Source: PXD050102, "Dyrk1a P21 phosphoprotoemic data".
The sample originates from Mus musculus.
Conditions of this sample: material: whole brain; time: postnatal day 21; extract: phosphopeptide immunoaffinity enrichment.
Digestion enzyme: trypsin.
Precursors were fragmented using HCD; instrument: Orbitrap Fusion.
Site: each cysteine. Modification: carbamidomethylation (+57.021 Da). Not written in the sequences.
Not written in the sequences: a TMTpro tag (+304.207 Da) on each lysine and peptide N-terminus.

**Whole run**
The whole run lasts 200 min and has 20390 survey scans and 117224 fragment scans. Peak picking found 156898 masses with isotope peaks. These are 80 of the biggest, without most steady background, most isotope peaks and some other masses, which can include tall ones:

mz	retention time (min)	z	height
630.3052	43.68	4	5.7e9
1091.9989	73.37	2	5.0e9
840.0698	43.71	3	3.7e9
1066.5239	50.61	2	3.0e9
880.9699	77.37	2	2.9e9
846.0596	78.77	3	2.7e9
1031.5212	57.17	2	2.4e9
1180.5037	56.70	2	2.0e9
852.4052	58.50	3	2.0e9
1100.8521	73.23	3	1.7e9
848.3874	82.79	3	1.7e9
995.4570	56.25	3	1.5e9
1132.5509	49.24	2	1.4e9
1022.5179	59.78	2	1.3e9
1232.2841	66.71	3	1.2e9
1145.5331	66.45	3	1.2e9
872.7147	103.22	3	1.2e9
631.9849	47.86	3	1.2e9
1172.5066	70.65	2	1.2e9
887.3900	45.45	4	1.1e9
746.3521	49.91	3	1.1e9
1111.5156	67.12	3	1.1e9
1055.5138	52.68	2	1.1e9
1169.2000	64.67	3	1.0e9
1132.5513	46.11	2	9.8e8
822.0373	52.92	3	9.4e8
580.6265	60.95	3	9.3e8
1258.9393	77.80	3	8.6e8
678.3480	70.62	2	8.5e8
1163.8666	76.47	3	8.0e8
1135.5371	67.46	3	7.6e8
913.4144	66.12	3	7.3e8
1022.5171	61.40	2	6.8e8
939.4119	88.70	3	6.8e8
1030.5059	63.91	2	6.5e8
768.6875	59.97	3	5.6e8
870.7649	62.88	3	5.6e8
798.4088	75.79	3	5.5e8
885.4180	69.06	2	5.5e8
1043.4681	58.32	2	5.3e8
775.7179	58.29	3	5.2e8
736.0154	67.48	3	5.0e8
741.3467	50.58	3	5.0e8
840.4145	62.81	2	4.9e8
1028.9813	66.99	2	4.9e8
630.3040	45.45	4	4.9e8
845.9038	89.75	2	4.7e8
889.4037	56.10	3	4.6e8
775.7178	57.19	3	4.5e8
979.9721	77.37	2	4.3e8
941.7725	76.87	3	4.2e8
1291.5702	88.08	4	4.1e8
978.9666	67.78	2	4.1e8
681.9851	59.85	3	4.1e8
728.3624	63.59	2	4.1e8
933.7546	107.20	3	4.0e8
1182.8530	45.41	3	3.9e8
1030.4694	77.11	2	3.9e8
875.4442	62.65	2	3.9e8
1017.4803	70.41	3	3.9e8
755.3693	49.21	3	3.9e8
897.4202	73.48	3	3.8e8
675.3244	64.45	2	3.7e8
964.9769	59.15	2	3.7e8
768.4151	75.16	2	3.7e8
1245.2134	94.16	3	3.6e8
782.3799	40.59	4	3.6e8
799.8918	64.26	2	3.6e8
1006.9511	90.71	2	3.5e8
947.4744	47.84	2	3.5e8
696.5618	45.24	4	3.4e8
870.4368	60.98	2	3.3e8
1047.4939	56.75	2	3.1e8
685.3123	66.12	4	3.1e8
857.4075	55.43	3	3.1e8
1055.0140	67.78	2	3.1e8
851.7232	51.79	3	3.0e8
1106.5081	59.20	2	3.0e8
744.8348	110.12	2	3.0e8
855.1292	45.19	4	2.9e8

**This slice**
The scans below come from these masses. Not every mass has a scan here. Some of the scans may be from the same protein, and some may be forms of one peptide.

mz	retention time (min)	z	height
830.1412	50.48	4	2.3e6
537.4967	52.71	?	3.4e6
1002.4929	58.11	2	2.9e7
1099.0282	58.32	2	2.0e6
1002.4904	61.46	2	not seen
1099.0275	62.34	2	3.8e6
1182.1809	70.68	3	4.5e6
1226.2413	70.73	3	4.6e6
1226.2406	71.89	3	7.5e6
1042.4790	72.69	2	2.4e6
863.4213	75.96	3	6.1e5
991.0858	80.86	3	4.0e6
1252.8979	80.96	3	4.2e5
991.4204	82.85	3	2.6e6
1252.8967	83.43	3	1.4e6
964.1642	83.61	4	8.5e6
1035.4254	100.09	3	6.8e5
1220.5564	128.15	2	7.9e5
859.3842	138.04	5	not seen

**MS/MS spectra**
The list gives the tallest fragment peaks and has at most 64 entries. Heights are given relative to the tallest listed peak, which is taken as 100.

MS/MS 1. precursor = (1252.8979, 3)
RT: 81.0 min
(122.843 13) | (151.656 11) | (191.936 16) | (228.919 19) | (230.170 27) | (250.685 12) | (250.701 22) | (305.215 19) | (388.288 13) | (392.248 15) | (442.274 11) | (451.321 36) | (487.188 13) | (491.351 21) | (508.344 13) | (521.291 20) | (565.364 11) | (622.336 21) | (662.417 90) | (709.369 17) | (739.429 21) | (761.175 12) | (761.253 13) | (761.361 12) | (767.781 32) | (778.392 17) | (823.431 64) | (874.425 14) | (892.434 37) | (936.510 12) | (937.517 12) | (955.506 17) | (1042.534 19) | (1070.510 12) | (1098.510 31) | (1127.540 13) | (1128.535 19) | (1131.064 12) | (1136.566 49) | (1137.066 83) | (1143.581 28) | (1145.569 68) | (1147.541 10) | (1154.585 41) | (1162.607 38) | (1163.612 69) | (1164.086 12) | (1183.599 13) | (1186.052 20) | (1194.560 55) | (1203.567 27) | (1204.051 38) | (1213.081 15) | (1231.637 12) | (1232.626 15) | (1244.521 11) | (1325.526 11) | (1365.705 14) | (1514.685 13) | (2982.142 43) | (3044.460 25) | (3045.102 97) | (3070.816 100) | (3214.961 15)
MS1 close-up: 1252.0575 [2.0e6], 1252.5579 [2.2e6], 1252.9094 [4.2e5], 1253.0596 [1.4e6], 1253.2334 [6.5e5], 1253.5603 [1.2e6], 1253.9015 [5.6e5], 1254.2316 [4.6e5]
Best candidate: HEATS(+79.97)EEILS(+79.97)PPSDSGGPDGSVTSSEGSSGK
P(correct): 55%
Other candidates: HEAT(+79.97)SEEILS(+79.97)PPSDSGGPDGSVTSSEGSSGK [30%]
From: [F-actin]-monooxygenase MICAL3 (Mical3, Q8CJ19), if the peptide is right
Fragment assignments, taking the likeliest candidate:
(122.843 13) ? | (151.656 11) ? | (191.936 16) ? | (228.919 19) ? | (230.170 27) ? | (250.685 12) ? | (250.701 22) ? | (305.215 19) cleaved tag | (388.288 13) ? | (392.248 15) ? | (442.274 11) b1 | (451.321 36) y1 | (487.188 13) ? | (491.351 21) ? | (508.344 13) y2 | (521.291 20) ? | (565.364 11) ? | (622.336 21) ? | (662.417 90) ? | (709.369 17) ? | (739.429 21) y5 | (761.175 12) ? | (761.253 13) ? | (761.361 12) ? | (767.781 32) ? | (778.392 17) ? | (823.431 64) ? | (874.425 14) ? | (892.434 37) ? | (936.510 12) ? | (937.517 12) ? | (955.506 17) y7 | (1042.534 19) y8 | (1070.510 12) b7-H3PO4 | (1098.510 31) y21^2 | (1127.540 13) ? | (1128.535 19) ? | (1131.064 12) ? | (1136.566 49) ? | (1137.066 83) ? | (1143.581 28) y9 | (1145.569 68) ? | (1147.541 10) ? | (1154.585 41) ? | (1162.607 38) ? | (1163.612 69) ? | (1164.086 12) ? | (1183.599 13) b8-H3PO4 | (1186.052 20) ? | (1194.560 55) ? | (1203.567 27) ? | (1204.051 38) ? | (1213.081 15) ? | (1231.637 12) ? | (1232.626 15) ? | (1244.521 11) ? | (1325.526 11) ? | (1365.705 14) ? | (1514.685 13) ? | (2982.142 43) ? | (3044.460 25) ? | (3045.102 97) ? | (3070.816 100) ? | (3214.961 15) ?

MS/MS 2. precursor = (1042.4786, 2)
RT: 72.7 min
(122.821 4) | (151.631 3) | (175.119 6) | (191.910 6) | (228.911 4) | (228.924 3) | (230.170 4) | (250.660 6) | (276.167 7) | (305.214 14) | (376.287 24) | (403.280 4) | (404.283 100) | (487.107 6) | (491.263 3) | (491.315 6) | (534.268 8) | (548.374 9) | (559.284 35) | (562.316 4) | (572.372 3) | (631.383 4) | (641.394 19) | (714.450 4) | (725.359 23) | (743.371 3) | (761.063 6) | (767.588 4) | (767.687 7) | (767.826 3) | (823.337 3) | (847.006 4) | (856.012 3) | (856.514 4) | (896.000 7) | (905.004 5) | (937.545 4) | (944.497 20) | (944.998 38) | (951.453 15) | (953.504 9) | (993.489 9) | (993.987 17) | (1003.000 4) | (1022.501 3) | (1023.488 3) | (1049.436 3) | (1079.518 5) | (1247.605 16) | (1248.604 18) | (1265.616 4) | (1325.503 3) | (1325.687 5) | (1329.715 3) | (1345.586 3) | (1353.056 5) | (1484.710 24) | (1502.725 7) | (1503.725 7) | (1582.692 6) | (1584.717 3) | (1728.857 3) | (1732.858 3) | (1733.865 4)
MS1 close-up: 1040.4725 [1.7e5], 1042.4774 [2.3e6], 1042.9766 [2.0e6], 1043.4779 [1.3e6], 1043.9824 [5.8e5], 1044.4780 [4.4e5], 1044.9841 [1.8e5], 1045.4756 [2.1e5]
Best candidate: VPAS(+79.97)PAGAPEPS(+79.97)PGETR
P(correct): 99%
From: Transmembrane 217, retrotransposed (Tmem271rt, A0A1Y7VLQ2)
Fragment assignments:
(122.821 4) ? | (151.631 3) ? | (175.119 6) y1 | (191.910 6) ? | (228.911 4) ? | (228.924 3) ? | (230.170 4) ? | (250.660 6) ? | (276.167 7) y2 | (305.214 14) cleaved tag | (376.287 24) a1 | (403.280 4) ? | (404.283 100) b1 | (487.107 6) ? | (491.263 3) ? | (491.315 6) ? | (534.268 8) ? | (548.374 9) ? | (559.284 35) y5 | (562.316 4) ? | (572.372 3) b3 | (631.383 4) ? | (641.394 19) b4-H3PO4 | (714.450 4) ? | (725.359 23) y7-H3PO4 | (743.371 3) ? | (761.063 6) ? | (767.588 4) ? | (767.687 7) ? | (767.826 3) ? | (823.337 3) y7 | (847.006 4) ? | (856.012 3) ? | (856.514 4) ? | (896.000 7) ? | (905.004 5) ? | (937.545 4) b8-H3PO4 | (944.497 20) ? | (944.998 38) ? | (951.453 15) y9-H3PO4 | (953.504 9) ? | (993.489 9) precursor-H3PO4^2 | (993.987 17) precursor-H3PO4^2+i | (1003.000 4) ? | (1022.501 3) ? | (1023.488 3) ? | (1049.436 3) y9 | (1079.518 5) y11-H3PO4 | (1247.605 16) y13-H3PO4 | (1248.604 18) y13-H3PO4+i | (1265.616 4) ? | (1325.503 3) ? | (1325.687 5) ? | (1329.715 3) ? | (1345.586 3) y13 | (1353.056 5) ? | (1484.710 24) ? | (1502.725 7) ? | (1503.725 7) ? | (1582.692 6) y16-H3PO4 | (1584.717 3) ? | (1728.857 3) ? | (1732.858 3) ? | (1733.865 4) ?

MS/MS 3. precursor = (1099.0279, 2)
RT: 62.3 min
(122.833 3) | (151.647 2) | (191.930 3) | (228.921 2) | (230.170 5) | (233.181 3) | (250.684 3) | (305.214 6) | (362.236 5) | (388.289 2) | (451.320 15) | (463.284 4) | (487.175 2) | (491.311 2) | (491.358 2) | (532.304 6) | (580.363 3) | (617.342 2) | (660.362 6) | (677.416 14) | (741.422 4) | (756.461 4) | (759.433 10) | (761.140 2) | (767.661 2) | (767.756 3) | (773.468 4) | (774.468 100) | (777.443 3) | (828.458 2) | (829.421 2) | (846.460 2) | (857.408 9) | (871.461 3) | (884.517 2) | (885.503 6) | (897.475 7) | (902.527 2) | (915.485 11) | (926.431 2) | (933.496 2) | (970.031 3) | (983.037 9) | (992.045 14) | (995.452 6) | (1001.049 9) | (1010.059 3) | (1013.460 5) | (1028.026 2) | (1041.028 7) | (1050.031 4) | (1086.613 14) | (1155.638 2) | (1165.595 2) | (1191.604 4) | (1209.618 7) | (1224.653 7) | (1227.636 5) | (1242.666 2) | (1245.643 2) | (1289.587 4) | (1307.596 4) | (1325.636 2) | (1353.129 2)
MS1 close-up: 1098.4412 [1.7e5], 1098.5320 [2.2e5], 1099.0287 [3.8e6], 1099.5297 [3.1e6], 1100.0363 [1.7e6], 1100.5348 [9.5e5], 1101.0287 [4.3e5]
Best candidate: GTS(+79.97)QVSS(+79.97)PSQPPEK
P(correct): 95%
From: [F-actin]-monooxygenase MICAL3 (Mical3, Q8CJ19)
Fragment assignments:
(122.833 3) ? | (151.647 2) ? | (191.930 3) ? | (228.921 2) ? | (230.170 5) ? | (233.181 3) ? | (250.684 3) ? | (305.214 6) cleaved tag | (362.236 5) b1 | (388.289 2) ? | (451.320 15) y1 | (463.284 4) b2 | (487.175 2) ? | (491.311 2) ? | (491.358 2) ? | (532.304 6) b3-H3PO4 | (580.363 3) y2 | (617.342 2) ? | (660.362 6) b4-H3PO4 | (677.416 14) y3 | (741.422 4) ? | (756.461 4) y4-H2O | (759.433 10) b5-H3PO4 | (761.140 2) ? | (767.661 2) ? | (767.756 3) ? | (773.468 4) ? | (774.468 100) y4 | (777.443 3) ? | (828.458 2) ? | (829.421 2) ? | (846.460 2) b6-H3PO4 | (857.408 9) b5 | (871.461 3) ? | (884.517 2) y5-H2O | (885.503 6) y5-NH3 | (897.475 7) ? | (902.527 2) y5 | (915.485 11) ? | (926.431 2) b6-H2O | (933.496 2) ? | (970.031 3) ? | (983.037 9) ? | (992.045 14) ? | (995.452 6) ? | (1001.049 9) ? | (1010.059 3) ? | (1013.460 5) b7-H3PO4 | (1028.026 2) ? | (1041.028 7) ? | (1050.031 4) precursor-H3PO4^2 | (1086.613 14) y7 | (1155.638 2) y8-H3PO4 | (1165.595 2) ? | (1191.604 4) ? | (1209.618 7) ? | (1224.653 7) ? | (1227.636 5) ? | (1242.666 2) y9-H3PO4 | (1245.643 2) ? | (1289.587 4) ? | (1307.596 4) ? | (1325.636 2) ? | (1353.129 2) ?

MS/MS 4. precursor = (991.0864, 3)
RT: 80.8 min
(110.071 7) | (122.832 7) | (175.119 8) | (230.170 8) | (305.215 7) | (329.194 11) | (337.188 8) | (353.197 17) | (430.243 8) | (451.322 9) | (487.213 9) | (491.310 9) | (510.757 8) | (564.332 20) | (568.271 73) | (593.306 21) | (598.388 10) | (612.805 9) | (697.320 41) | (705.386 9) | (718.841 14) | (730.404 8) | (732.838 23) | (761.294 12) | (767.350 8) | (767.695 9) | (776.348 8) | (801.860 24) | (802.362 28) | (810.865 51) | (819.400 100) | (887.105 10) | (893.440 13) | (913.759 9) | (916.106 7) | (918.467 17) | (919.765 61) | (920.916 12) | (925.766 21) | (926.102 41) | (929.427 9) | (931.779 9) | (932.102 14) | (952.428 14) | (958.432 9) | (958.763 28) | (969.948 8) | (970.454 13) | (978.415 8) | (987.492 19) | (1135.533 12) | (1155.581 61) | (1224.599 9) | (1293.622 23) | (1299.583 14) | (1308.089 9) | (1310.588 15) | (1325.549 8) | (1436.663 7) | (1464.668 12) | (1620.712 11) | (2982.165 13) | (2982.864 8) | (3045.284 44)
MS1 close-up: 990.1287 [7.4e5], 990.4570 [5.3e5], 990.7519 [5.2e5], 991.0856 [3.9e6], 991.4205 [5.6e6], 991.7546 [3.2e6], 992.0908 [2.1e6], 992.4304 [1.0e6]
Best candidate: ERDWEN(+0.98)GS(+79.97)NASSPAS(+79.97)VPEYTGPR
P(correct): 90%
From: Calmodulin-regulated spectrin-associated protein 3 (Camsap3, Q80VC9)
Fragment assignments:
(110.071 7) ? | (122.832 7) ? | (175.119 8) y1 | (230.170 8) ? | (305.215 7) cleaved tag | (329.194 11) y3 | (337.188 8) ? | (353.197 17) b3^2 | (430.243 8) y4 | (451.322 9) ? | (487.213 9) ? | (491.310 9) ? | (510.757 8) b5^2 | (564.332 20) ? | (568.271 73) b6^2 | (593.306 21) y5 | (598.388 10) ? | (612.805 9) ? | (697.320 41) ? | (705.386 9) b3 | (718.841 14) ? | (730.404 8) ? | (732.838 23) ? | (761.294 12) ? | (767.350 8) b11-H3PO4^2 | (767.695 9) ? | (776.348 8) ? | (801.860 24) ? | (802.362 28) ? | (810.865 51) b12-H3PO4^2 | (819.400 100) y7 | (887.105 10) ? | (893.440 13) ? | (913.759 9) ? | (916.106 7) ? | (918.467 17) y8 | (919.765 61) ? | (920.916 12) ? | (925.766 21) ? | (926.102 41) ? | (929.427 9) ? | (931.779 9) ? | (932.102 14) ? | (952.428 14) ? | (958.432 9) precursor-H3PO4^3 | (958.763 28) precursor-H3PO4^3+i | (969.948 8) ? | (970.454 13) ? | (978.415 8) b15-H3PO4^2 | (987.492 19) y9-H3PO4 | (1135.533 12) b6 | (1155.581 61) y11-H3PO4 | (1224.599 9) ? | (1293.622 23) ? | (1299.583 14) ? | (1308.089 9) ? | (1310.588 15) ? | (1325.549 8) ? | (1436.663 7) ? | (1464.668 12) ? | (1620.712 11) b12-H3PO4 | (2982.165 13) ? | (2982.864 8) ? | (3045.284 44) ?

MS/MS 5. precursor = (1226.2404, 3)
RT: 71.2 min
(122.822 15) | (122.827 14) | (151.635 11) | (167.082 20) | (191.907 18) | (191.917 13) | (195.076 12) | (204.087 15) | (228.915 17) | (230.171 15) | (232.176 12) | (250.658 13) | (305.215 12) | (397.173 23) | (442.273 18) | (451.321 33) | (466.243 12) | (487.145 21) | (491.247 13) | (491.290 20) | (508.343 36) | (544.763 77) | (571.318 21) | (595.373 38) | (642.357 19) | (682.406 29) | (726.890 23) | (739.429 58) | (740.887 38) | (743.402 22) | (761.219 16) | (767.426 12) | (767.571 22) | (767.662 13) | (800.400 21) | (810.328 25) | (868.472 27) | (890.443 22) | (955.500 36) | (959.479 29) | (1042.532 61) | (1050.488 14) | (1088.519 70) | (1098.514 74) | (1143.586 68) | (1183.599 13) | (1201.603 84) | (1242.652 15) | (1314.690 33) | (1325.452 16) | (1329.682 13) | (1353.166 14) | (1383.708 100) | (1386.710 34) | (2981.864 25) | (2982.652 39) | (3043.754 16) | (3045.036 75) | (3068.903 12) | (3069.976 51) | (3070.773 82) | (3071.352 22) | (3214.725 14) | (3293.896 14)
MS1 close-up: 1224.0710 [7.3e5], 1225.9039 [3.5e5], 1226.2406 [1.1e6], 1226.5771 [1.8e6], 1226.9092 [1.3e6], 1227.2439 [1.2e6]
Best candidate: HEATSEEILS(+79.97)PPSDSGGPDGSVTSSEGSSGK
P(correct): 99%
From: [F-actin]-monooxygenase MICAL3 (Mical3, Q8CJ19)
Fragment assignments:
(122.822 15) ? | (122.827 14) ? | (151.635 11) ? | (167.082 20) ? | (191.907 18) ? | (191.917 13) ? | (195.076 12) ? | (204.087 15) ? | (228.915 17) ? | (230.171 15) ? | (232.176 12) ? | (250.658 13) ? | (305.215 12) cleaved tag | (397.173 23) int. PPSD | (442.273 18) b1 | (451.321 33) y1 | (466.243 12) ? | (487.145 21) ? | (491.247 13) ? | (491.290 20) ? | (508.343 36) y2 | (544.763 77) b7^2 | (571.318 21) b2 | (595.373 38) y3 | (642.357 19) b3 | (682.406 29) y4 | (726.890 23) ? | (739.429 58) y5 | (740.887 38) b11-H3PO4^2 | (743.402 22) b4 | (761.219 16) ? | (767.426 12) ? | (767.571 22) ? | (767.662 13) ? | (800.400 21) ? | (810.328 25) ? | (868.472 27) y6 | (890.443 22) b14-H3PO4^2 | (955.500 36) y7 | (959.479 29) b6 | (1042.532 61) y8 | (1050.488 14) ? | (1088.519 70) b7 | (1098.514 74) y21^2 | (1143.586 68) y9 | (1183.599 13) b8-H2O | (1201.603 84) b8 | (1242.652 15) y10 | (1314.690 33) b9 | (1325.452 16) ? | (1329.682 13) y11 | (1353.166 14) ? | (1383.708 100) b10-H3PO4 | (1386.710 34) y12 | (2981.864 25) ? | (2982.652 39) ? | (3043.754 16) ? | (3045.036 75) ? | (3068.903 12) ? | (3069.976 51) ? | (3070.773 82) ? | (3071.352 22) ? | (3214.725 14) ? | (3293.896 14) ?

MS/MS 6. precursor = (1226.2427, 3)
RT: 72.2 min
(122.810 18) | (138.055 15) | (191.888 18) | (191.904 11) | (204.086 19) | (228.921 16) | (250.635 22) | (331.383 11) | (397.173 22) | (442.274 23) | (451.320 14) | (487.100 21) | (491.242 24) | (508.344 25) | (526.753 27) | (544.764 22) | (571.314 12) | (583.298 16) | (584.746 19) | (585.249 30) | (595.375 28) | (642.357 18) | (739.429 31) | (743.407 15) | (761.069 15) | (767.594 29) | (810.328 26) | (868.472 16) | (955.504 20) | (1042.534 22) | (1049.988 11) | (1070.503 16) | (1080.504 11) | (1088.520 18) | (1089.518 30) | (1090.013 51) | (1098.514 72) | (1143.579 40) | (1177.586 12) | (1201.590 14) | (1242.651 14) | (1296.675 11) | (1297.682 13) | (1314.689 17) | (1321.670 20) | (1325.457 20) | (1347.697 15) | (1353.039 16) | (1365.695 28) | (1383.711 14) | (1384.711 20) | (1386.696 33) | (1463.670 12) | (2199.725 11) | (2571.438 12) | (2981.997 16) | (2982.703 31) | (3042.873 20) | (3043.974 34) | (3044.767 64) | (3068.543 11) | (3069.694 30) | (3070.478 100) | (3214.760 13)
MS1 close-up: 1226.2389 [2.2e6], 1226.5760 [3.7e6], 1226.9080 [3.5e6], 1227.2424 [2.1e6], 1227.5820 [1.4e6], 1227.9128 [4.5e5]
Same precursor as scan 5. Shared peaks include that scan's y5, y6, y7, y8, y9, y10, y12 and y21^2.
Best candidate: HEATSEEILS(+79.97)PPSDSGGPDGSVTSSEGSSGK
P(correct): 98%
From: [F-actin]-monooxygenase MICAL3 (Mical3, Q8CJ19)
Fragment assignments:
(122.810 18) ? | (138.055 15) ? | (191.888 18) ? | (191.904 11) ? | (204.086 19) ? | (228.921 16) ? | (250.635 22) ? | (331.383 11) ? | (397.173 22) int. PPSD | (442.274 23) b1 | (451.320 14) y1 | (487.100 21) ? | (491.242 24) ? | (508.344 25) y2 | (526.753 27) ? | (544.764 22) b7^2 | (571.314 12) b2 | (583.298 16) ? | (584.746 19) ? | (585.249 30) ? | (595.375 28) y3 | (642.357 18) b3 | (739.429 31) y5 | (743.407 15) b4 | (761.069 15) ? | (767.594 29) ? | (810.328 26) ? | (868.472 16) y6 | (955.504 20) y7 | (1042.534 22) y8 | (1049.988 11) y20^2 | (1070.503 16) b7-H2O | (1080.504 11) ? | (1088.520 18) b7 | (1089.518 30) y21-H2O^2 | (1090.013 51) y21-NH3^2 | (1098.514 72) y21^2 | (1143.579 40) y9 | (1177.586 12) ? | (1201.590 14) ? | (1242.651 14) y10 | (1296.675 11) b9-H2O | (1297.682 13) b9-H2O+i | (1314.689 17) b9 | (1321.670 20) ? | (1325.457 20) ? | (1347.697 15) ? | (1353.039 16) ? | (1365.695 28) ? | (1383.711 14) b10-H3PO4 | (1384.711 20) b10-H3PO4+i | (1386.696 33) y12 | (1463.670 12) b10-H2O | (2199.725 11) ? | (2571.438 12) ? | (2981.997 16) ? | (2982.703 31) ? | (3042.873 20) ? | (3043.974 34) ? | (3044.767 64) ? | (3068.543 11) ? | (3069.694 30) ? | (3070.478 100) ? | (3214.760 13) ?

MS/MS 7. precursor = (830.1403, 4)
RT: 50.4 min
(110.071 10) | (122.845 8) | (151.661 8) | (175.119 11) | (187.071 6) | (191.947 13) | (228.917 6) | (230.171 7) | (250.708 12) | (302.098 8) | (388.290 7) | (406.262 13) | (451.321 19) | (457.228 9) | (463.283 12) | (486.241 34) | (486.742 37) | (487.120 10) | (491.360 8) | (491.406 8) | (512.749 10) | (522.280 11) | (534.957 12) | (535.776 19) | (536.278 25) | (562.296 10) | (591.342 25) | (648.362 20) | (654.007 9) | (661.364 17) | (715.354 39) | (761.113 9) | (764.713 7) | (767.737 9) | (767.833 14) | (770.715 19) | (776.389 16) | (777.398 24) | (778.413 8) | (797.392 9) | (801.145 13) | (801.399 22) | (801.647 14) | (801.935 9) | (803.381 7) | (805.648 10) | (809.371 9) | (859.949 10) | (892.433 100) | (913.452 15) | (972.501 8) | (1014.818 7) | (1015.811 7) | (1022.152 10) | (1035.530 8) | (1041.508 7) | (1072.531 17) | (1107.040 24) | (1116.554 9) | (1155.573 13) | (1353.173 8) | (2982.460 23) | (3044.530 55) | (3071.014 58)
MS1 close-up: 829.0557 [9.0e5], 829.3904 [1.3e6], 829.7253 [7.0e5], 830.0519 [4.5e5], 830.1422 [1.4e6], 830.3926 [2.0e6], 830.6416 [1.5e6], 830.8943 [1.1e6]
Best candidate: TGQGEDPSS(+79.97)DELDKEQHDVTNATR
P(correct): 85%
Other candidates: TGQGEDPS(+79.97)SDELDKEQHDVTNATR [10%]
From: E3 UFM1-protein ligase 1 (Ufl1, Q8CCJ3)
Fragment assignments, taking the likeliest candidate:
(110.071 10) immonium H | (122.845 8) ? | (151.661 8) ? | (175.119 11) y1 | (187.071 6) ? | (191.947 13) ? | (228.917 6) ? | (230.171 7) ? | (250.708 12) ? | (302.098 8) int. GED | (388.290 7) ? | (406.262 13) b1 | (451.321 19) ? | (457.228 9) y8^2 | (463.283 12) b2 | (486.241 34) ? | (486.742 37) ? | (487.120 10) ? | (491.360 8) ? | (491.406 8) ? | (512.749 10) y9-NH3^2 | (522.280 11) ? | (534.957 12) y11^3 | (535.776 19) ? | (536.278 25) ? | (562.296 10) y5 | (591.342 25) b3 | (648.362 20) b4 | (654.007 9) y14^3 | (661.364 17) y6 | (715.354 39) ? | (761.113 9) ? | (764.713 7) ? | (767.737 9) ? | (767.833 14) ? | (770.715 19) ? | (776.389 16) y7 | (777.398 24) ? | (778.413 8) ? | (797.392 9) ? | (801.145 13) ? | (801.399 22) ? | (801.647 14) ? | (801.935 9) y11^2 | (803.381 7) ? | (805.648 10) precursor-H3PO4^4 | (809.371 9) y18^3 | (859.949 10) ? | (892.433 100) b6 | (913.452 15) y8 | (972.501 8) ? | (1014.818 7) ? | (1015.811 7) ? | (1022.152 10) ? | (1035.530 8) ? | (1041.508 7) y9 | (1072.531 17) y16-H3PO4^2 | (1107.040 24) ? | (1116.554 9) ? | (1155.573 13) ? | (1353.173 8) ? | (2982.460 23) ? | (3044.530 55) ? | (3071.014 58) ?

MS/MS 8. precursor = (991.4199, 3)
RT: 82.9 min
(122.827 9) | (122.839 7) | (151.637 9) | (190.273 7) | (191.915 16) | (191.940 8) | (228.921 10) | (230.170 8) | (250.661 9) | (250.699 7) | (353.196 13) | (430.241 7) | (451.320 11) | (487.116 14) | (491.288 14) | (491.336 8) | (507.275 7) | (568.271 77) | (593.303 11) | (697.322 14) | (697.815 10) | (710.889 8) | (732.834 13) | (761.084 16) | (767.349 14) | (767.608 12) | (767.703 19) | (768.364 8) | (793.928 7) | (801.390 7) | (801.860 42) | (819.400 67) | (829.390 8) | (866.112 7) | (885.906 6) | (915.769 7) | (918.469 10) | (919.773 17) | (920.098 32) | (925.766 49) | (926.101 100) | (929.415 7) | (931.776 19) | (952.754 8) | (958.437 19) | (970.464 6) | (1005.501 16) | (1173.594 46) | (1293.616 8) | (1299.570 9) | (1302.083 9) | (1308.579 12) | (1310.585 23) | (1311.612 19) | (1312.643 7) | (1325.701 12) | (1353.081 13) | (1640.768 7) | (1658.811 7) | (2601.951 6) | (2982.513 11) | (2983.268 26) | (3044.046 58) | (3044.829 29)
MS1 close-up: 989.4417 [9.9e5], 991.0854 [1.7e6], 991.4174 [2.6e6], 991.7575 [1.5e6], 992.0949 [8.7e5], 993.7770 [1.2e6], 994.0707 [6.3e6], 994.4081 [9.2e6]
Best candidate: ERDWEN(+0.98)GS(+79.97)NAS(+79.97)SPASVPEYTGPR as its M+1 isotope
P(correct): 85%
From: Calmodulin-regulated spectrin-associated protein 3 (Camsap3, Q80VC9)
Fragment assignments:
(122.827 9) ? | (122.839 7) ? | (151.637 9) ? | (190.273 7) ? | (191.915 16) ? | (191.940 8) ? | (228.921 10) ? | (230.170 8) ? | (250.661 9) ? | (250.699 7) ? | (353.196 13) b3^2 | (430.241 7) y4 | (451.320 11) ? | (487.116 14) ? | (491.288 14) ? | (491.336 8) ? | (507.275 7) ? | (568.271 77) b6^2 | (593.303 11) y5 | (697.322 14) ? | (697.815 10) ? | (710.889 8) ? | (732.834 13) ? | (761.084 16) ? | (767.349 14) ? | (767.608 12) ? | (767.703 19) ? | (768.364 8) ? | (793.928 7) ? | (801.390 7) y7-H2O | (801.860 42) ? | (819.400 67) y7 | (829.390 8) ? | (866.112 7) ? | (885.906 6) ? | (915.769 7) ? | (918.469 10) y8 | (919.773 17) ? | (920.098 32) ? | (925.766 49) ? | (926.101 100) ? | (929.415 7) ? | (931.776 19) ? | (952.754 8) ? | (958.437 19) precursor-H3PO4^3 | (970.464 6) ? | (1005.501 16) y9 | (1173.594 46) y11 | (1293.616 8) ? | (1299.570 9) ? | (1302.083 9) ? | (1308.579 12) ? | (1310.585 23) ? | (1311.612 19) ? | (1312.643 7) ? | (1325.701 12) ? | (1353.081 13) ? | (1640.768 7) ? | (1658.811 7) ? | (2601.951 6) ? | (2982.513 11) ? | (2983.268 26) ? | (3044.046 58) ? | (3044.829 29) ?

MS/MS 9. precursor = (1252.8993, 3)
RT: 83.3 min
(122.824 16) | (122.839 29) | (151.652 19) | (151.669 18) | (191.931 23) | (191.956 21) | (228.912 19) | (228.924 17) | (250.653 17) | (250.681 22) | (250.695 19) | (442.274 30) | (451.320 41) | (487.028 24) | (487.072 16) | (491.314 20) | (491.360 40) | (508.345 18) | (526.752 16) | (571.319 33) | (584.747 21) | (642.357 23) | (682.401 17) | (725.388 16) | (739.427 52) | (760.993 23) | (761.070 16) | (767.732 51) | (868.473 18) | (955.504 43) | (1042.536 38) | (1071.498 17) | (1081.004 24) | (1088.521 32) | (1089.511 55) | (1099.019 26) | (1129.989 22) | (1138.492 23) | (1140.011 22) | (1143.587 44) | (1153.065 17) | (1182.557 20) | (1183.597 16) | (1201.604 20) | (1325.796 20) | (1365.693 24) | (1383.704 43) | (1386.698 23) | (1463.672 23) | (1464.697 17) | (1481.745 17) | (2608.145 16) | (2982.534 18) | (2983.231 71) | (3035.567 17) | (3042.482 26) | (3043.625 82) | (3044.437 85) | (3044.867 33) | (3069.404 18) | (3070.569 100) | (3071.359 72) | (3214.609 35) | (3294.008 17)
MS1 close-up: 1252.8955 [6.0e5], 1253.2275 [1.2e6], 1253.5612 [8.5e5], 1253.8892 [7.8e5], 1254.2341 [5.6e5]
Best candidate: HEATSEEILS(+79.97)PPS(+79.97)DSGGPDGSVTSSEGSSGK
P(correct): 45%
Other candidates: HEATSEEILS(+79.97)PPSDS(+79.97)GGPDGSVTSSEGSSGK [45%]
From: [F-actin]-monooxygenase MICAL3 (Mical3, Q8CJ19)
Fragment assignments, taking the likeliest candidate:
(122.824 16) ? | (122.839 29) ? | (151.652 19) ? | (151.669 18) ? | (191.931 23) ? | (191.956 21) ? | (228.912 19) ? | (228.924 17) ? | (250.653 17) ? | (250.681 22) ? | (250.695 19) ? | (442.274 30) b1 | (451.320 41) y1 | (487.028 24) ? | (487.072 16) ? | (491.314 20) y2-NH3 | (491.360 40) ? | (508.345 18) y2 | (526.752 16) ? | (571.319 33) b2 | (584.747 21) ? | (642.357 23) b3 | (682.401 17) y4 | (725.388 16) b4-H2O | (739.427 52) y5 | (760.993 23) ? | (761.070 16) ? | (767.732 51) ? | (868.473 18) y6 | (955.504 43) y7 | (1042.536 38) y8 | (1071.498 17) ? | (1081.004 24) ? | (1088.521 32) b7 | (1089.511 55) y21-H3PO4^2 | (1099.019 26) ? | (1129.989 22) y21-NH3^2 | (1138.492 23) y21^2 | (1140.011 22) ? | (1143.587 44) y9 | (1153.065 17) ? | (1182.557 20) ? | (1183.597 16) b8-H2O | (1201.604 20) b8 | (1325.796 20) ? | (1365.693 24) ? | (1383.704 43) b10-H3PO4 | (1386.698 23) y12 | (1463.672 23) b10-H2O | (1464.697 17) ? | (1481.745 17) ? | (2608.145 16) ? | (2982.534 18) ? | (2983.231 71) ? | (3035.567 17) ? | (3042.482 26) ? | (3043.625 82) ? | (3044.437 85) ? | (3044.867 33) ? | (3069.404 18) ? | (3070.569 100) ? | (3071.359 72) ? | (3214.609 35) ? | (3294.008 17) ?

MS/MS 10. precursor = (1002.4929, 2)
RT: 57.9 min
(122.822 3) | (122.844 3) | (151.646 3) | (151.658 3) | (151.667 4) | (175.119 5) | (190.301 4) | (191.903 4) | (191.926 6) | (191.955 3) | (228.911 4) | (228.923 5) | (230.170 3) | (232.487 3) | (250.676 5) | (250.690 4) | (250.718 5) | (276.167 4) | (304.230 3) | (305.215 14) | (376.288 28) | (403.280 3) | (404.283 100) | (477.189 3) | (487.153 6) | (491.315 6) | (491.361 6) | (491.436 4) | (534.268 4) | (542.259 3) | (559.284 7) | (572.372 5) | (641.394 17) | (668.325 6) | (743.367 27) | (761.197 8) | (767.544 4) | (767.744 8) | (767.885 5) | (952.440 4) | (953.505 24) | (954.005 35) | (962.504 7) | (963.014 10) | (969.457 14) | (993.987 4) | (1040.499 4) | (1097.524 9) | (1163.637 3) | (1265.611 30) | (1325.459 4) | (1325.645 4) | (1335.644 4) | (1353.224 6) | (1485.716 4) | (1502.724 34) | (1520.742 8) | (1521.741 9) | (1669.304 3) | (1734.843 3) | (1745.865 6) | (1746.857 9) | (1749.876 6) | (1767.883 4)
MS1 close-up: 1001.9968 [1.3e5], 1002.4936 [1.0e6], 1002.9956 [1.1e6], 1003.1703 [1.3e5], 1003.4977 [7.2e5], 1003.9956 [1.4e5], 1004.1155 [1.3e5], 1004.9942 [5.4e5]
Compared with scan 2, this peptide measures about 79.97 Da lighter. Recurring here: scan 2's b1, b3, y1, y2 and y5. Moved by the same mass: that scan's y7 to 743.367, y9 to 969.457, y13 to 1265.611.
Best candidate: VPAS(+79.97)PAGAPEPSPGETR
P(correct): 99%
From: Transmembrane 217, retrotransposed (Tmem271rt, A0A1Y7VLQ2)
Fragment assignments:
(122.822 3) ? | (122.844 3) ? | (151.646 3) ? | (151.658 3) ? | (151.667 4) ? | (175.119 5) y1 | (190.301 4) ? | (191.903 4) ? | (191.926 6) ? | (191.955 3) ? | (228.911 4) ? | (228.923 5) ? | (230.170 3) ? | (232.487 3) ? | (250.676 5) ? | (250.690 4) ? | (250.718 5) ? | (276.167 4) y2 | (304.230 3) ? | (305.215 14) cleaved tag | (376.288 28) a1 | (403.280 3) ? | (404.283 100) b1 | (477.189 3) ? | (487.153 6) ? | (491.315 6) ? | (491.361 6) ? | (491.436 4) ? | (534.268 4) ? | (542.259 3) y5-NH3 | (559.284 7) y5 | (572.372 5) b3 | (641.394 17) b4-H3PO4 | (668.325 6) ? | (743.367 27) y7 | (761.197 8) ? | (767.544 4) ? | (767.744 8) ? | (767.885 5) ? | (952.440 4) y9-NH3 | (953.505 24) precursor-H3PO4^2 | (954.005 35) precursor-H3PO4^2+i | (962.504 7) ? | (963.014 10) ? | (969.457 14) y9 | (993.987 4) ? | (1040.499 4) y10 | (1097.524 9) y11 | (1163.637 3) b10-H3PO4 | (1265.611 30) y13 | (1325.459 4) ? | (1325.645 4) ? | (1335.644 4) ? | (1353.224 6) ? | (1485.716 4) ? | (1502.724 34) y16-H3PO4 | (1520.742 8) ? | (1521.741 9) ? | (1669.304 3) ? | (1734.843 3) ? | (1745.865 6) ? | (1746.857 9) ? | (1749.876 6) ? | (1767.883 4) ?

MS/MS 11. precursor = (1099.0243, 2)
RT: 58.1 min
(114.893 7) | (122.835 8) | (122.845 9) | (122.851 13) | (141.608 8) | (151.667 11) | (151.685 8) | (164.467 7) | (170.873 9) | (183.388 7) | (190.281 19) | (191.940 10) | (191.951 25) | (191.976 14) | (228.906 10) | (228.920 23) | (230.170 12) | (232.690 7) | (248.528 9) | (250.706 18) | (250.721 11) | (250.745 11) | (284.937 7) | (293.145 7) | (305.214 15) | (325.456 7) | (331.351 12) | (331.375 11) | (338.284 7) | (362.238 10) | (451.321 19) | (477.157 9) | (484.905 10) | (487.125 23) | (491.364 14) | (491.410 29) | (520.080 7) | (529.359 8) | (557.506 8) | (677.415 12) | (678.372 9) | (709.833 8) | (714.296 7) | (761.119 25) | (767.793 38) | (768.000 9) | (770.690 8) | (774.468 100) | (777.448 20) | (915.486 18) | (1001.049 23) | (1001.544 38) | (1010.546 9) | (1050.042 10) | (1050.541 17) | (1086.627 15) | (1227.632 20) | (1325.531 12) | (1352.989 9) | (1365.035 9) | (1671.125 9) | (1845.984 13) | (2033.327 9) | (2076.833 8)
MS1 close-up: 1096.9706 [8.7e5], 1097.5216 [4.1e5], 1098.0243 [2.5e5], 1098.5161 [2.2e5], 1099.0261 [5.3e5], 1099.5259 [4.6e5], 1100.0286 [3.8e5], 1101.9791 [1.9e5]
Same precursor as scan 3, but 4 min earlier. A modification may sit on another residue here, which would move the fragments between the two sites. Shared peaks include scan 3's b1, y1, y3, y4 and y7.
Best candidate: GTSQVS(+79.97)S(+79.97)PSQPPEK
P(correct): 95%
From: [F-actin]-monooxygenase MICAL3 (Mical3, Q8CJ19)
Fragment assignments:
(114.893 7) ? | (122.835 8) ? | (122.845 9) ? | (122.851 13) ? | (141.608 8) ? | (151.667 11) ? | (151.685 8) ? | (164.467 7) ? | (170.873 9) ? | (183.388 7) ? | (190.281 19) ? | (191.940 10) ? | (191.951 25) ? | (191.976 14) ? | (228.906 10) ? | (228.920 23) ? | (230.170 12) ? | (232.690 7) ? | (248.528 9) ? | (250.706 18) ? | (250.721 11) ? | (250.745 11) ? | (284.937 7) ? | (293.145 7) ? | (305.214 15) cleaved tag | (325.456 7) ? | (331.351 12) ? | (331.375 11) ? | (338.284 7) ? | (362.238 10) b1 | (451.321 19) y1 | (477.157 9) ? | (484.905 10) ? | (487.125 23) ? | (491.364 14) ? | (491.410 29) ? | (520.080 7) ? | (529.359 8) ? | (557.506 8) ? | (677.415 12) y3 | (678.372 9) b4 | (709.833 8) ? | (714.296 7) ? | (761.119 25) ? | (767.793 38) ? | (768.000 9) ? | (770.690 8) ? | (774.468 100) y4 | (777.448 20) b5 | (915.486 18) ? | (1001.049 23) ? | (1001.544 38) ? | (1010.546 9) ? | (1050.042 10) precursor-H3PO4^2 | (1050.541 17) precursor-H3PO4^2+i | (1086.627 15) y7 | (1227.632 20) ? | (1325.531 12) ? | (1352.989 9) ? | (1365.035 9) ? | (1671.125 9) ? | (1845.984 13) ? | (2033.327 9) ? | (2076.833 8) ?

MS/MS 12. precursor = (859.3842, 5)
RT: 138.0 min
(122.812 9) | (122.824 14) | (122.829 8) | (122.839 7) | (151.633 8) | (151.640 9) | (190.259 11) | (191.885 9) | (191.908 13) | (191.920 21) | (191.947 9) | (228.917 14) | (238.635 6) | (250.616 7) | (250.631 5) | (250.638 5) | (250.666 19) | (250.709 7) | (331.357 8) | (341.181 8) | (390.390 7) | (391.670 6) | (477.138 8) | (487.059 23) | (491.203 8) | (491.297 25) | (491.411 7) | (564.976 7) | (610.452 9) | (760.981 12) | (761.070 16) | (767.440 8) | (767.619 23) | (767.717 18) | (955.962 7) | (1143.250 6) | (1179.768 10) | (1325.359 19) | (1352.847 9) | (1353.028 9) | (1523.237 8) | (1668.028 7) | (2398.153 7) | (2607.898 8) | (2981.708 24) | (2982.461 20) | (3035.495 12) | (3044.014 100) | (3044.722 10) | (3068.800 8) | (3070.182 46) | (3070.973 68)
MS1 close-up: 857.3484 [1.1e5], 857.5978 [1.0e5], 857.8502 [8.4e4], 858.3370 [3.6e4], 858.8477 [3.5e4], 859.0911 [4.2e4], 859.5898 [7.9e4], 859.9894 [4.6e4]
Best candidate: unidentified

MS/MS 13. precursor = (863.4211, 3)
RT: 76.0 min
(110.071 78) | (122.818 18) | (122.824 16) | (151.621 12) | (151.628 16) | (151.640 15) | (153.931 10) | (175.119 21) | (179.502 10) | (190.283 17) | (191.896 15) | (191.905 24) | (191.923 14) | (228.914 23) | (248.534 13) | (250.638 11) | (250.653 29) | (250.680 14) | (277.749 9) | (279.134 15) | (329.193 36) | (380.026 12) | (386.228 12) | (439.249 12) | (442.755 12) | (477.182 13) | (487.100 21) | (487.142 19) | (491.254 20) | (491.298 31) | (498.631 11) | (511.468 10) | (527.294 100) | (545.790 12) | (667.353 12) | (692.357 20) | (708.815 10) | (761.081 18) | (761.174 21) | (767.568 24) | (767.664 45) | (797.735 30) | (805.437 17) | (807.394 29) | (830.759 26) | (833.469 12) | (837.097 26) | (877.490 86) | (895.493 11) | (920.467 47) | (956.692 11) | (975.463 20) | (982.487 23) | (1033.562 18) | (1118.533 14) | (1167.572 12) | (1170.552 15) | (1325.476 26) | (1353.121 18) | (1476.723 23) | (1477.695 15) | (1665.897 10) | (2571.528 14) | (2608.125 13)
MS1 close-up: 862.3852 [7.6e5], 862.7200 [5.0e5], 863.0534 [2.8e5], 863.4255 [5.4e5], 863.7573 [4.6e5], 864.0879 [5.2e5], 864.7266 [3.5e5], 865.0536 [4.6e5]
Best candidate: DASGGIDLGEEQHPLGT(+79.97)PTPGR
P(correct): 90%
From: Bromodomain adjacent to zinc finger domain protein 2B (Baz2b, A2AUY4)
Fragment assignments:
(110.071 78) immonium H | (122.818 18) ? | (122.824 16) ? | (151.621 12) ? | (151.628 16) ? | (151.640 15) ? | (153.931 10) ? | (175.119 21) y1 | (179.502 10) ? | (190.283 17) ? | (191.896 15) ? | (191.905 24) ? | (191.923 14) ? | (228.914 23) ? | (248.534 13) ? | (250.638 11) ? | (250.653 29) ? | (250.680 14) ? | (277.749 9) ? | (279.134 15) ? | (329.193 36) y3 | (380.026 12) ? | (386.228 12) ? | (439.249 12) y9-H3PO4^2 | (442.755 12) ? | (477.182 13) ? | (487.100 21) ? | (487.142 19) ? | (491.254 20) ? | (491.298 31) ? | (498.631 11) ? | (511.468 10) ? | (527.294 100) y5 | (545.790 12) ? | (667.353 12) y7-H3PO4 | (692.357 20) b5 | (708.815 10) ? | (761.081 18) ? | (761.174 21) ? | (767.568 24) ? | (767.664 45) ? | (797.735 30) ? | (805.437 17) b6 | (807.394 29) b13^2 | (830.759 26) precursor-H3PO4^3 | (833.469 12) ? | (837.097 26) ? | (877.490 86) y9-H3PO4 | (895.493 11) ? | (920.467 47) b7 | (956.692 11) ? | (975.463 20) y9 | (982.487 23) b17-H3PO4^2 | (1033.562 18) b8 | (1118.533 14) ? | (1167.572 12) ? | (1170.552 15) b20-NH3^2 | (1325.476 26) ? | (1353.121 18) ? | (1476.723 23) b12 | (1477.695 15) ? | (1665.897 10) ? | (2571.528 14) ? | (2608.125 13) ?

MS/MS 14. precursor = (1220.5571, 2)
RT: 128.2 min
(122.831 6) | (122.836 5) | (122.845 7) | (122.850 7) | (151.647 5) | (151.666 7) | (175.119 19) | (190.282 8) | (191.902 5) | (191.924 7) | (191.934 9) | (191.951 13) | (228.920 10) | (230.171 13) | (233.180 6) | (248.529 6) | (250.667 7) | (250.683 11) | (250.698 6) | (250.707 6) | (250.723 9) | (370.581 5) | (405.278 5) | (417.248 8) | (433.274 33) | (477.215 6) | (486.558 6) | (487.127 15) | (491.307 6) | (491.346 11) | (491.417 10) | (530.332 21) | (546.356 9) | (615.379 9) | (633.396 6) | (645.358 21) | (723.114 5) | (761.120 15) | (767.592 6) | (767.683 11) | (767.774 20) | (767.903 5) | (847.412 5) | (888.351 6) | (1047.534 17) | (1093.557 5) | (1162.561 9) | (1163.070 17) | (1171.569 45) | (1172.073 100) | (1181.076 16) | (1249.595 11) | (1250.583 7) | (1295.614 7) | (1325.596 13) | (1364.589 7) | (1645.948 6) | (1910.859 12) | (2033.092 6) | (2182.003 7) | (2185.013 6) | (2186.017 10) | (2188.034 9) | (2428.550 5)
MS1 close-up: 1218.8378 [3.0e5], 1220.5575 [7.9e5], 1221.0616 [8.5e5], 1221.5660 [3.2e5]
Best candidate: QLSFS(+79.97)EDSDLSSDDILER
P(correct): 70%
Other candidates: QLS(+79.97)FSEDSDLSSDDILER [30%]
From: [F-actin]-monooxygenase MICAL3 (Mical3, Q8CJ19)
Fragment assignments, taking the likeliest candidate:
(122.831 6) ? | (122.836 5) ? | (122.845 7) ? | (122.850 7) ? | (151.647 5) ? | (151.666 7) ? | (175.119 19) y1 | (190.282 8) ? | (191.902 5) ? | (191.924 7) ? | (191.934 9) ? | (191.951 13) ? | (228.920 10) ? | (230.171 13) ? | (233.180 6) ? | (248.529 6) ? | (250.667 7) ? | (250.683 11) ? | (250.698 6) ? | (250.707 6) ? | (250.723 9) ? | (370.581 5) ? | (405.278 5) a1 | (417.248 8) y3 | (433.274 33) b1 | (477.215 6) ? | (486.558 6) ? | (487.127 15) ? | (491.307 6) ? | (491.346 11) ? | (491.417 10) ? | (530.332 21) y4 | (546.356 9) b2 | (615.379 9) b3-H2O | (633.396 6) b3 | (645.358 21) y5 | (723.114 5) ? | (761.120 15) ? | (767.592 6) ? | (767.683 11) ? | (767.774 20) ? | (767.903 5) ? | (847.412 5) y7 | (888.351 6) ? | (1047.534 17) y9 | (1093.557 5) b7-H3PO4 | (1162.561 9) y10 | (1163.070 17) ? | (1171.569 45) precursor-H3PO4^2 | (1172.073 100) precursor-H3PO4^2+i | (1181.076 16) ? | (1249.595 11) y11 | (1250.583 7) ? | (1295.614 7) b9-H3PO4 | (1325.596 13) ? | (1364.589 7) ? | (1645.948 6) ? | (1910.859 12) ? | (2033.092 6) ? | (2182.003 7) ? | (2185.013 6) ? | (2186.017 10) ? | (2188.034 9) ? | (2428.550 5) ?

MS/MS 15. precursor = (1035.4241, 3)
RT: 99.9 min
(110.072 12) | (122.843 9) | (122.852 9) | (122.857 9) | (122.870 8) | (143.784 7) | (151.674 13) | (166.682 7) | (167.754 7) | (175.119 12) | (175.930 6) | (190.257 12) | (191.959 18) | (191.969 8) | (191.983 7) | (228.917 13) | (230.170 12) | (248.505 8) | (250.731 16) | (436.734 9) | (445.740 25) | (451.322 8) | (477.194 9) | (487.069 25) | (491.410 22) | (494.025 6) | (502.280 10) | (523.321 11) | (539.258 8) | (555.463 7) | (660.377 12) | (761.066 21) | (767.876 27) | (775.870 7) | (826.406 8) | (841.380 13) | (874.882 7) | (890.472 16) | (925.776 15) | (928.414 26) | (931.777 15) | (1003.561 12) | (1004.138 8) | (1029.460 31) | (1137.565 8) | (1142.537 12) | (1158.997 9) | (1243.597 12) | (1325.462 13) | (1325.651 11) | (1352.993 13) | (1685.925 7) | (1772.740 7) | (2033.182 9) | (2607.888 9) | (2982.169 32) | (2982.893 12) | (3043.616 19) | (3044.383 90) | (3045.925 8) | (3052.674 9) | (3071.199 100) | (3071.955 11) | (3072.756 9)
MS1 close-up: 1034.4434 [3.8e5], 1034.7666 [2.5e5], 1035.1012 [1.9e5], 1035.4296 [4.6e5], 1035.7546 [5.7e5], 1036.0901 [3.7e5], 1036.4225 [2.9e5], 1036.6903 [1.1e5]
Best candidate: AFHTEIS(+79.97)S(+79.97)S(+79.97)ENNTLTSSNTYNSR
P(correct): 75%
Other candidates: AFHTEISS(+79.97)S(+79.97)ENNT(+79.97)LTSSNTYNSR [5%]
From: Immunoglobulin superfamily member 11 (Igsf11, P0C673), if the peptide is right
Fragment assignments, taking the likeliest candidate:
(110.072 12) immonium H | (122.843 9) ? | (122.852 9) ? | (122.857 9) ? | (122.870 8) ? | (143.784 7) ? | (151.674 13) ? | (166.682 7) ? | (167.754 7) ? | (175.119 12) y1 | (175.930 6) ? | (190.257 12) ? | (191.959 18) ? | (191.969 8) ? | (191.983 7) ? | (228.917 13) ? | (230.170 12) ? | (248.505 8) ? | (250.731 16) ? | (436.734 9) b5-H2O^2 | (445.740 25) b5^2 | (451.322 8) ? | (477.194 9) ? | (487.069 25) ? | (491.410 22) ? | (494.025 6) ? | (502.280 10) b6^2 | (523.321 11) b2 | (539.258 8) y4 | (555.463 7) ? | (660.377 12) b3 | (761.066 21) ? | (767.876 27) ? | (775.870 7) ? | (826.406 8) ? | (841.380 13) y7 | (874.882 7) ? | (890.472 16) b5 | (925.776 15) ? | (928.414 26) y8 | (931.777 15) ? | (1003.561 12) b6 | (1004.138 8) ? | (1029.460 31) y9 | (1137.565 8) ? | (1142.537 12) y10 | (1158.997 9) ? | (1243.597 12) y11 | (1325.462 13) ? | (1325.651 11) ? | (1352.993 13) ? | (1685.925 7) ? | (1772.740 7) ? | (2033.182 9) ? | (2607.888 9) ? | (2982.169 32) ? | (2982.893 12) ? | (3043.616 19) ? | (3044.383 90) ? | (3045.925 8) ? | (3052.674 9) ? | (3071.199 100) ? | (3071.955 11) ? | (3072.756 9) ?

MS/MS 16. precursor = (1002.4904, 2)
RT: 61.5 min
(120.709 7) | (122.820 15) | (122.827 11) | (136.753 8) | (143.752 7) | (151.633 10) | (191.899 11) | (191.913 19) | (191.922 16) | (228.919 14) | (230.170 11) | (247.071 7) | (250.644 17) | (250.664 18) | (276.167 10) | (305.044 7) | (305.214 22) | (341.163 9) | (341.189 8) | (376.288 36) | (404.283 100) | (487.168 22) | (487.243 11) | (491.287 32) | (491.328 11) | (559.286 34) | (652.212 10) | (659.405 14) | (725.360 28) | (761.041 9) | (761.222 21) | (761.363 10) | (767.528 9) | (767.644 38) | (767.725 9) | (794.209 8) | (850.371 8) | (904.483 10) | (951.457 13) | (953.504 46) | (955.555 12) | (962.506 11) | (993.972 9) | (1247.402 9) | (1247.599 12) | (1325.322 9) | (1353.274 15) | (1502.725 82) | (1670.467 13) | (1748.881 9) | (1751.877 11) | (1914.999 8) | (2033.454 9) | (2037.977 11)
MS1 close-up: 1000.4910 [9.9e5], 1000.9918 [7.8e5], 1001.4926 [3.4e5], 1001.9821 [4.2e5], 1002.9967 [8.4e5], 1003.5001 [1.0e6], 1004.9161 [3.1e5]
The same precursor as scan 10, but 4 min later. A modification may sit on another residue here, which would move the fragments between the two sites. Recurring here: scan 10's b1, y2 and y5.
Best candidate: VPASPAGAPEPS(+79.97)PGETR
P(correct): 90%
From: Transmembrane 217, retrotransposed (Tmem271rt, A0A1Y7VLQ2)
Fragment assignments:
(120.709 7) ? | (122.820 15) ? | (122.827 11) ? | (136.753 8) ? | (143.752 7) ? | (151.633 10) ? | (191.899 11) ? | (191.913 19) ? | (191.922 16) ? | (228.919 14) ? | (230.170 11) ? | (247.071 7) ? | (250.644 17) ? | (250.664 18) ? | (276.167 10) y2 | (305.044 7) ? | (305.214 22) cleaved tag | (341.163 9) ? | (341.189 8) ? | (376.288 36) a1 | (404.283 100) b1 | (487.168 22) ? | (487.243 11) ? | (491.287 32) ? | (491.328 11) ? | (559.286 34) y5 | (652.212 10) ? | (659.405 14) b4 | (725.360 28) y7-H3PO4 | (761.041 9) ? | (761.222 21) ? | (761.363 10) ? | (767.528 9) ? | (767.644 38) ? | (767.725 9) ? | (794.209 8) ? | (850.371 8) ? | (904.483 10) ? | (951.457 13) y9-H3PO4 | (953.504 46) precursor-H3PO4^2 | (955.555 12) b8 | (962.506 11) ? | (993.972 9) precursor-NH3^2 | (1247.402 9) ? | (1247.599 12) y13-H3PO4 | (1325.322 9) ? | (1353.274 15) ? | (1502.725 82) y16-H3PO4 | (1670.467 13) ? | (1748.881 9) ? | (1751.877 11) ? | (1914.999 8) ? | (2033.454 9) ? | (2037.977 11) ?

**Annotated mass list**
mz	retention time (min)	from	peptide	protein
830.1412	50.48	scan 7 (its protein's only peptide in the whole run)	TGQGEDPSS(+79.97)DELDKEQHDVTNATR (site uncertain)	Ufl1 (rests on one peptide)
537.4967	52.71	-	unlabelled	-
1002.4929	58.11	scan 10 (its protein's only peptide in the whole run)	VPAS(+79.97)PAGAPEPSPGETR	Tmem271rt (rests on one peptide)
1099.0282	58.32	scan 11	GTSQVS(+79.97)S(+79.97)PSQPPEK	Mical3
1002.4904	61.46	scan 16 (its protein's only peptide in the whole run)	VPASPAGAPEPS(+79.97)PGETR	Tmem271rt (rests on one peptide)
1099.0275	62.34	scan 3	GTS(+79.97)QVSS(+79.97)PSQPPEK	Mical3
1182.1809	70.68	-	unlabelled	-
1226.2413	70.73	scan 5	HEATSEEILS(+79.97)PPSDSGGPDGSVTSSEGSSGK	Mical3
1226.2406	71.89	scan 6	HEATSEEILS(+79.97)PPSDSGGPDGSVTSSEGSSGK	Mical3
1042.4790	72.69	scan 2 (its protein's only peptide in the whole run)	VPAS(+79.97)PAGAPEPS(+79.97)PGETR	Tmem271rt (rests on one peptide)
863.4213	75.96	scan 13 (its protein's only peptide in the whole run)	DASGGIDLGEEQHPLGT(+79.97)PTPGR	Baz2b (rests on one peptide)
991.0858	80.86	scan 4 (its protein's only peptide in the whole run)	ERDWEN(+0.98)GS(+79.97)NASSPAS(+79.97)VPEYTGPR	Camsap3 (rests on one peptide)
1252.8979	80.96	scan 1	HEATS(+79.97)EEILS(+79.97)PPSDSGGPDGSVTSSEGSSGK (uncertain)	Mical3, if the peptide is right
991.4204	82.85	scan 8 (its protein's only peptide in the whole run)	ERDWEN(+0.98)GS(+79.97)NAS(+79.97)SPASVPEYTGPR as its M+1 isotope	Camsap3 (rests on one peptide)
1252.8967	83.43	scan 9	HEATSEEILS(+79.97)PPS(+79.97)DSGGPDGSVTSSEGSSGK (site uncertain)	Mical3
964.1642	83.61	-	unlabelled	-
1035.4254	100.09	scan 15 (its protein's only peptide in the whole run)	AFHTEIS(+79.97)S(+79.97)S(+79.97)ENNTLTSSNTYNSR (uncertain)	Igsf11, if the peptide is right (rests on one peptide)
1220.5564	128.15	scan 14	QLSFS(+79.97)EDSDLSSDDILER (site uncertain)	Mical3
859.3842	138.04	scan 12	unlabelled	-

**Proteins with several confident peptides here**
- Scans 3, 5, 6, 9, 11 and 14: 3 peptides of [F-actin]-monooxygenase MICAL3 (Mical3, Q8CJ19). These scans cover residues 1148-1161, 1656-1686 and 1781-1798 of its 1993 residues. Scan 1 may belong here too.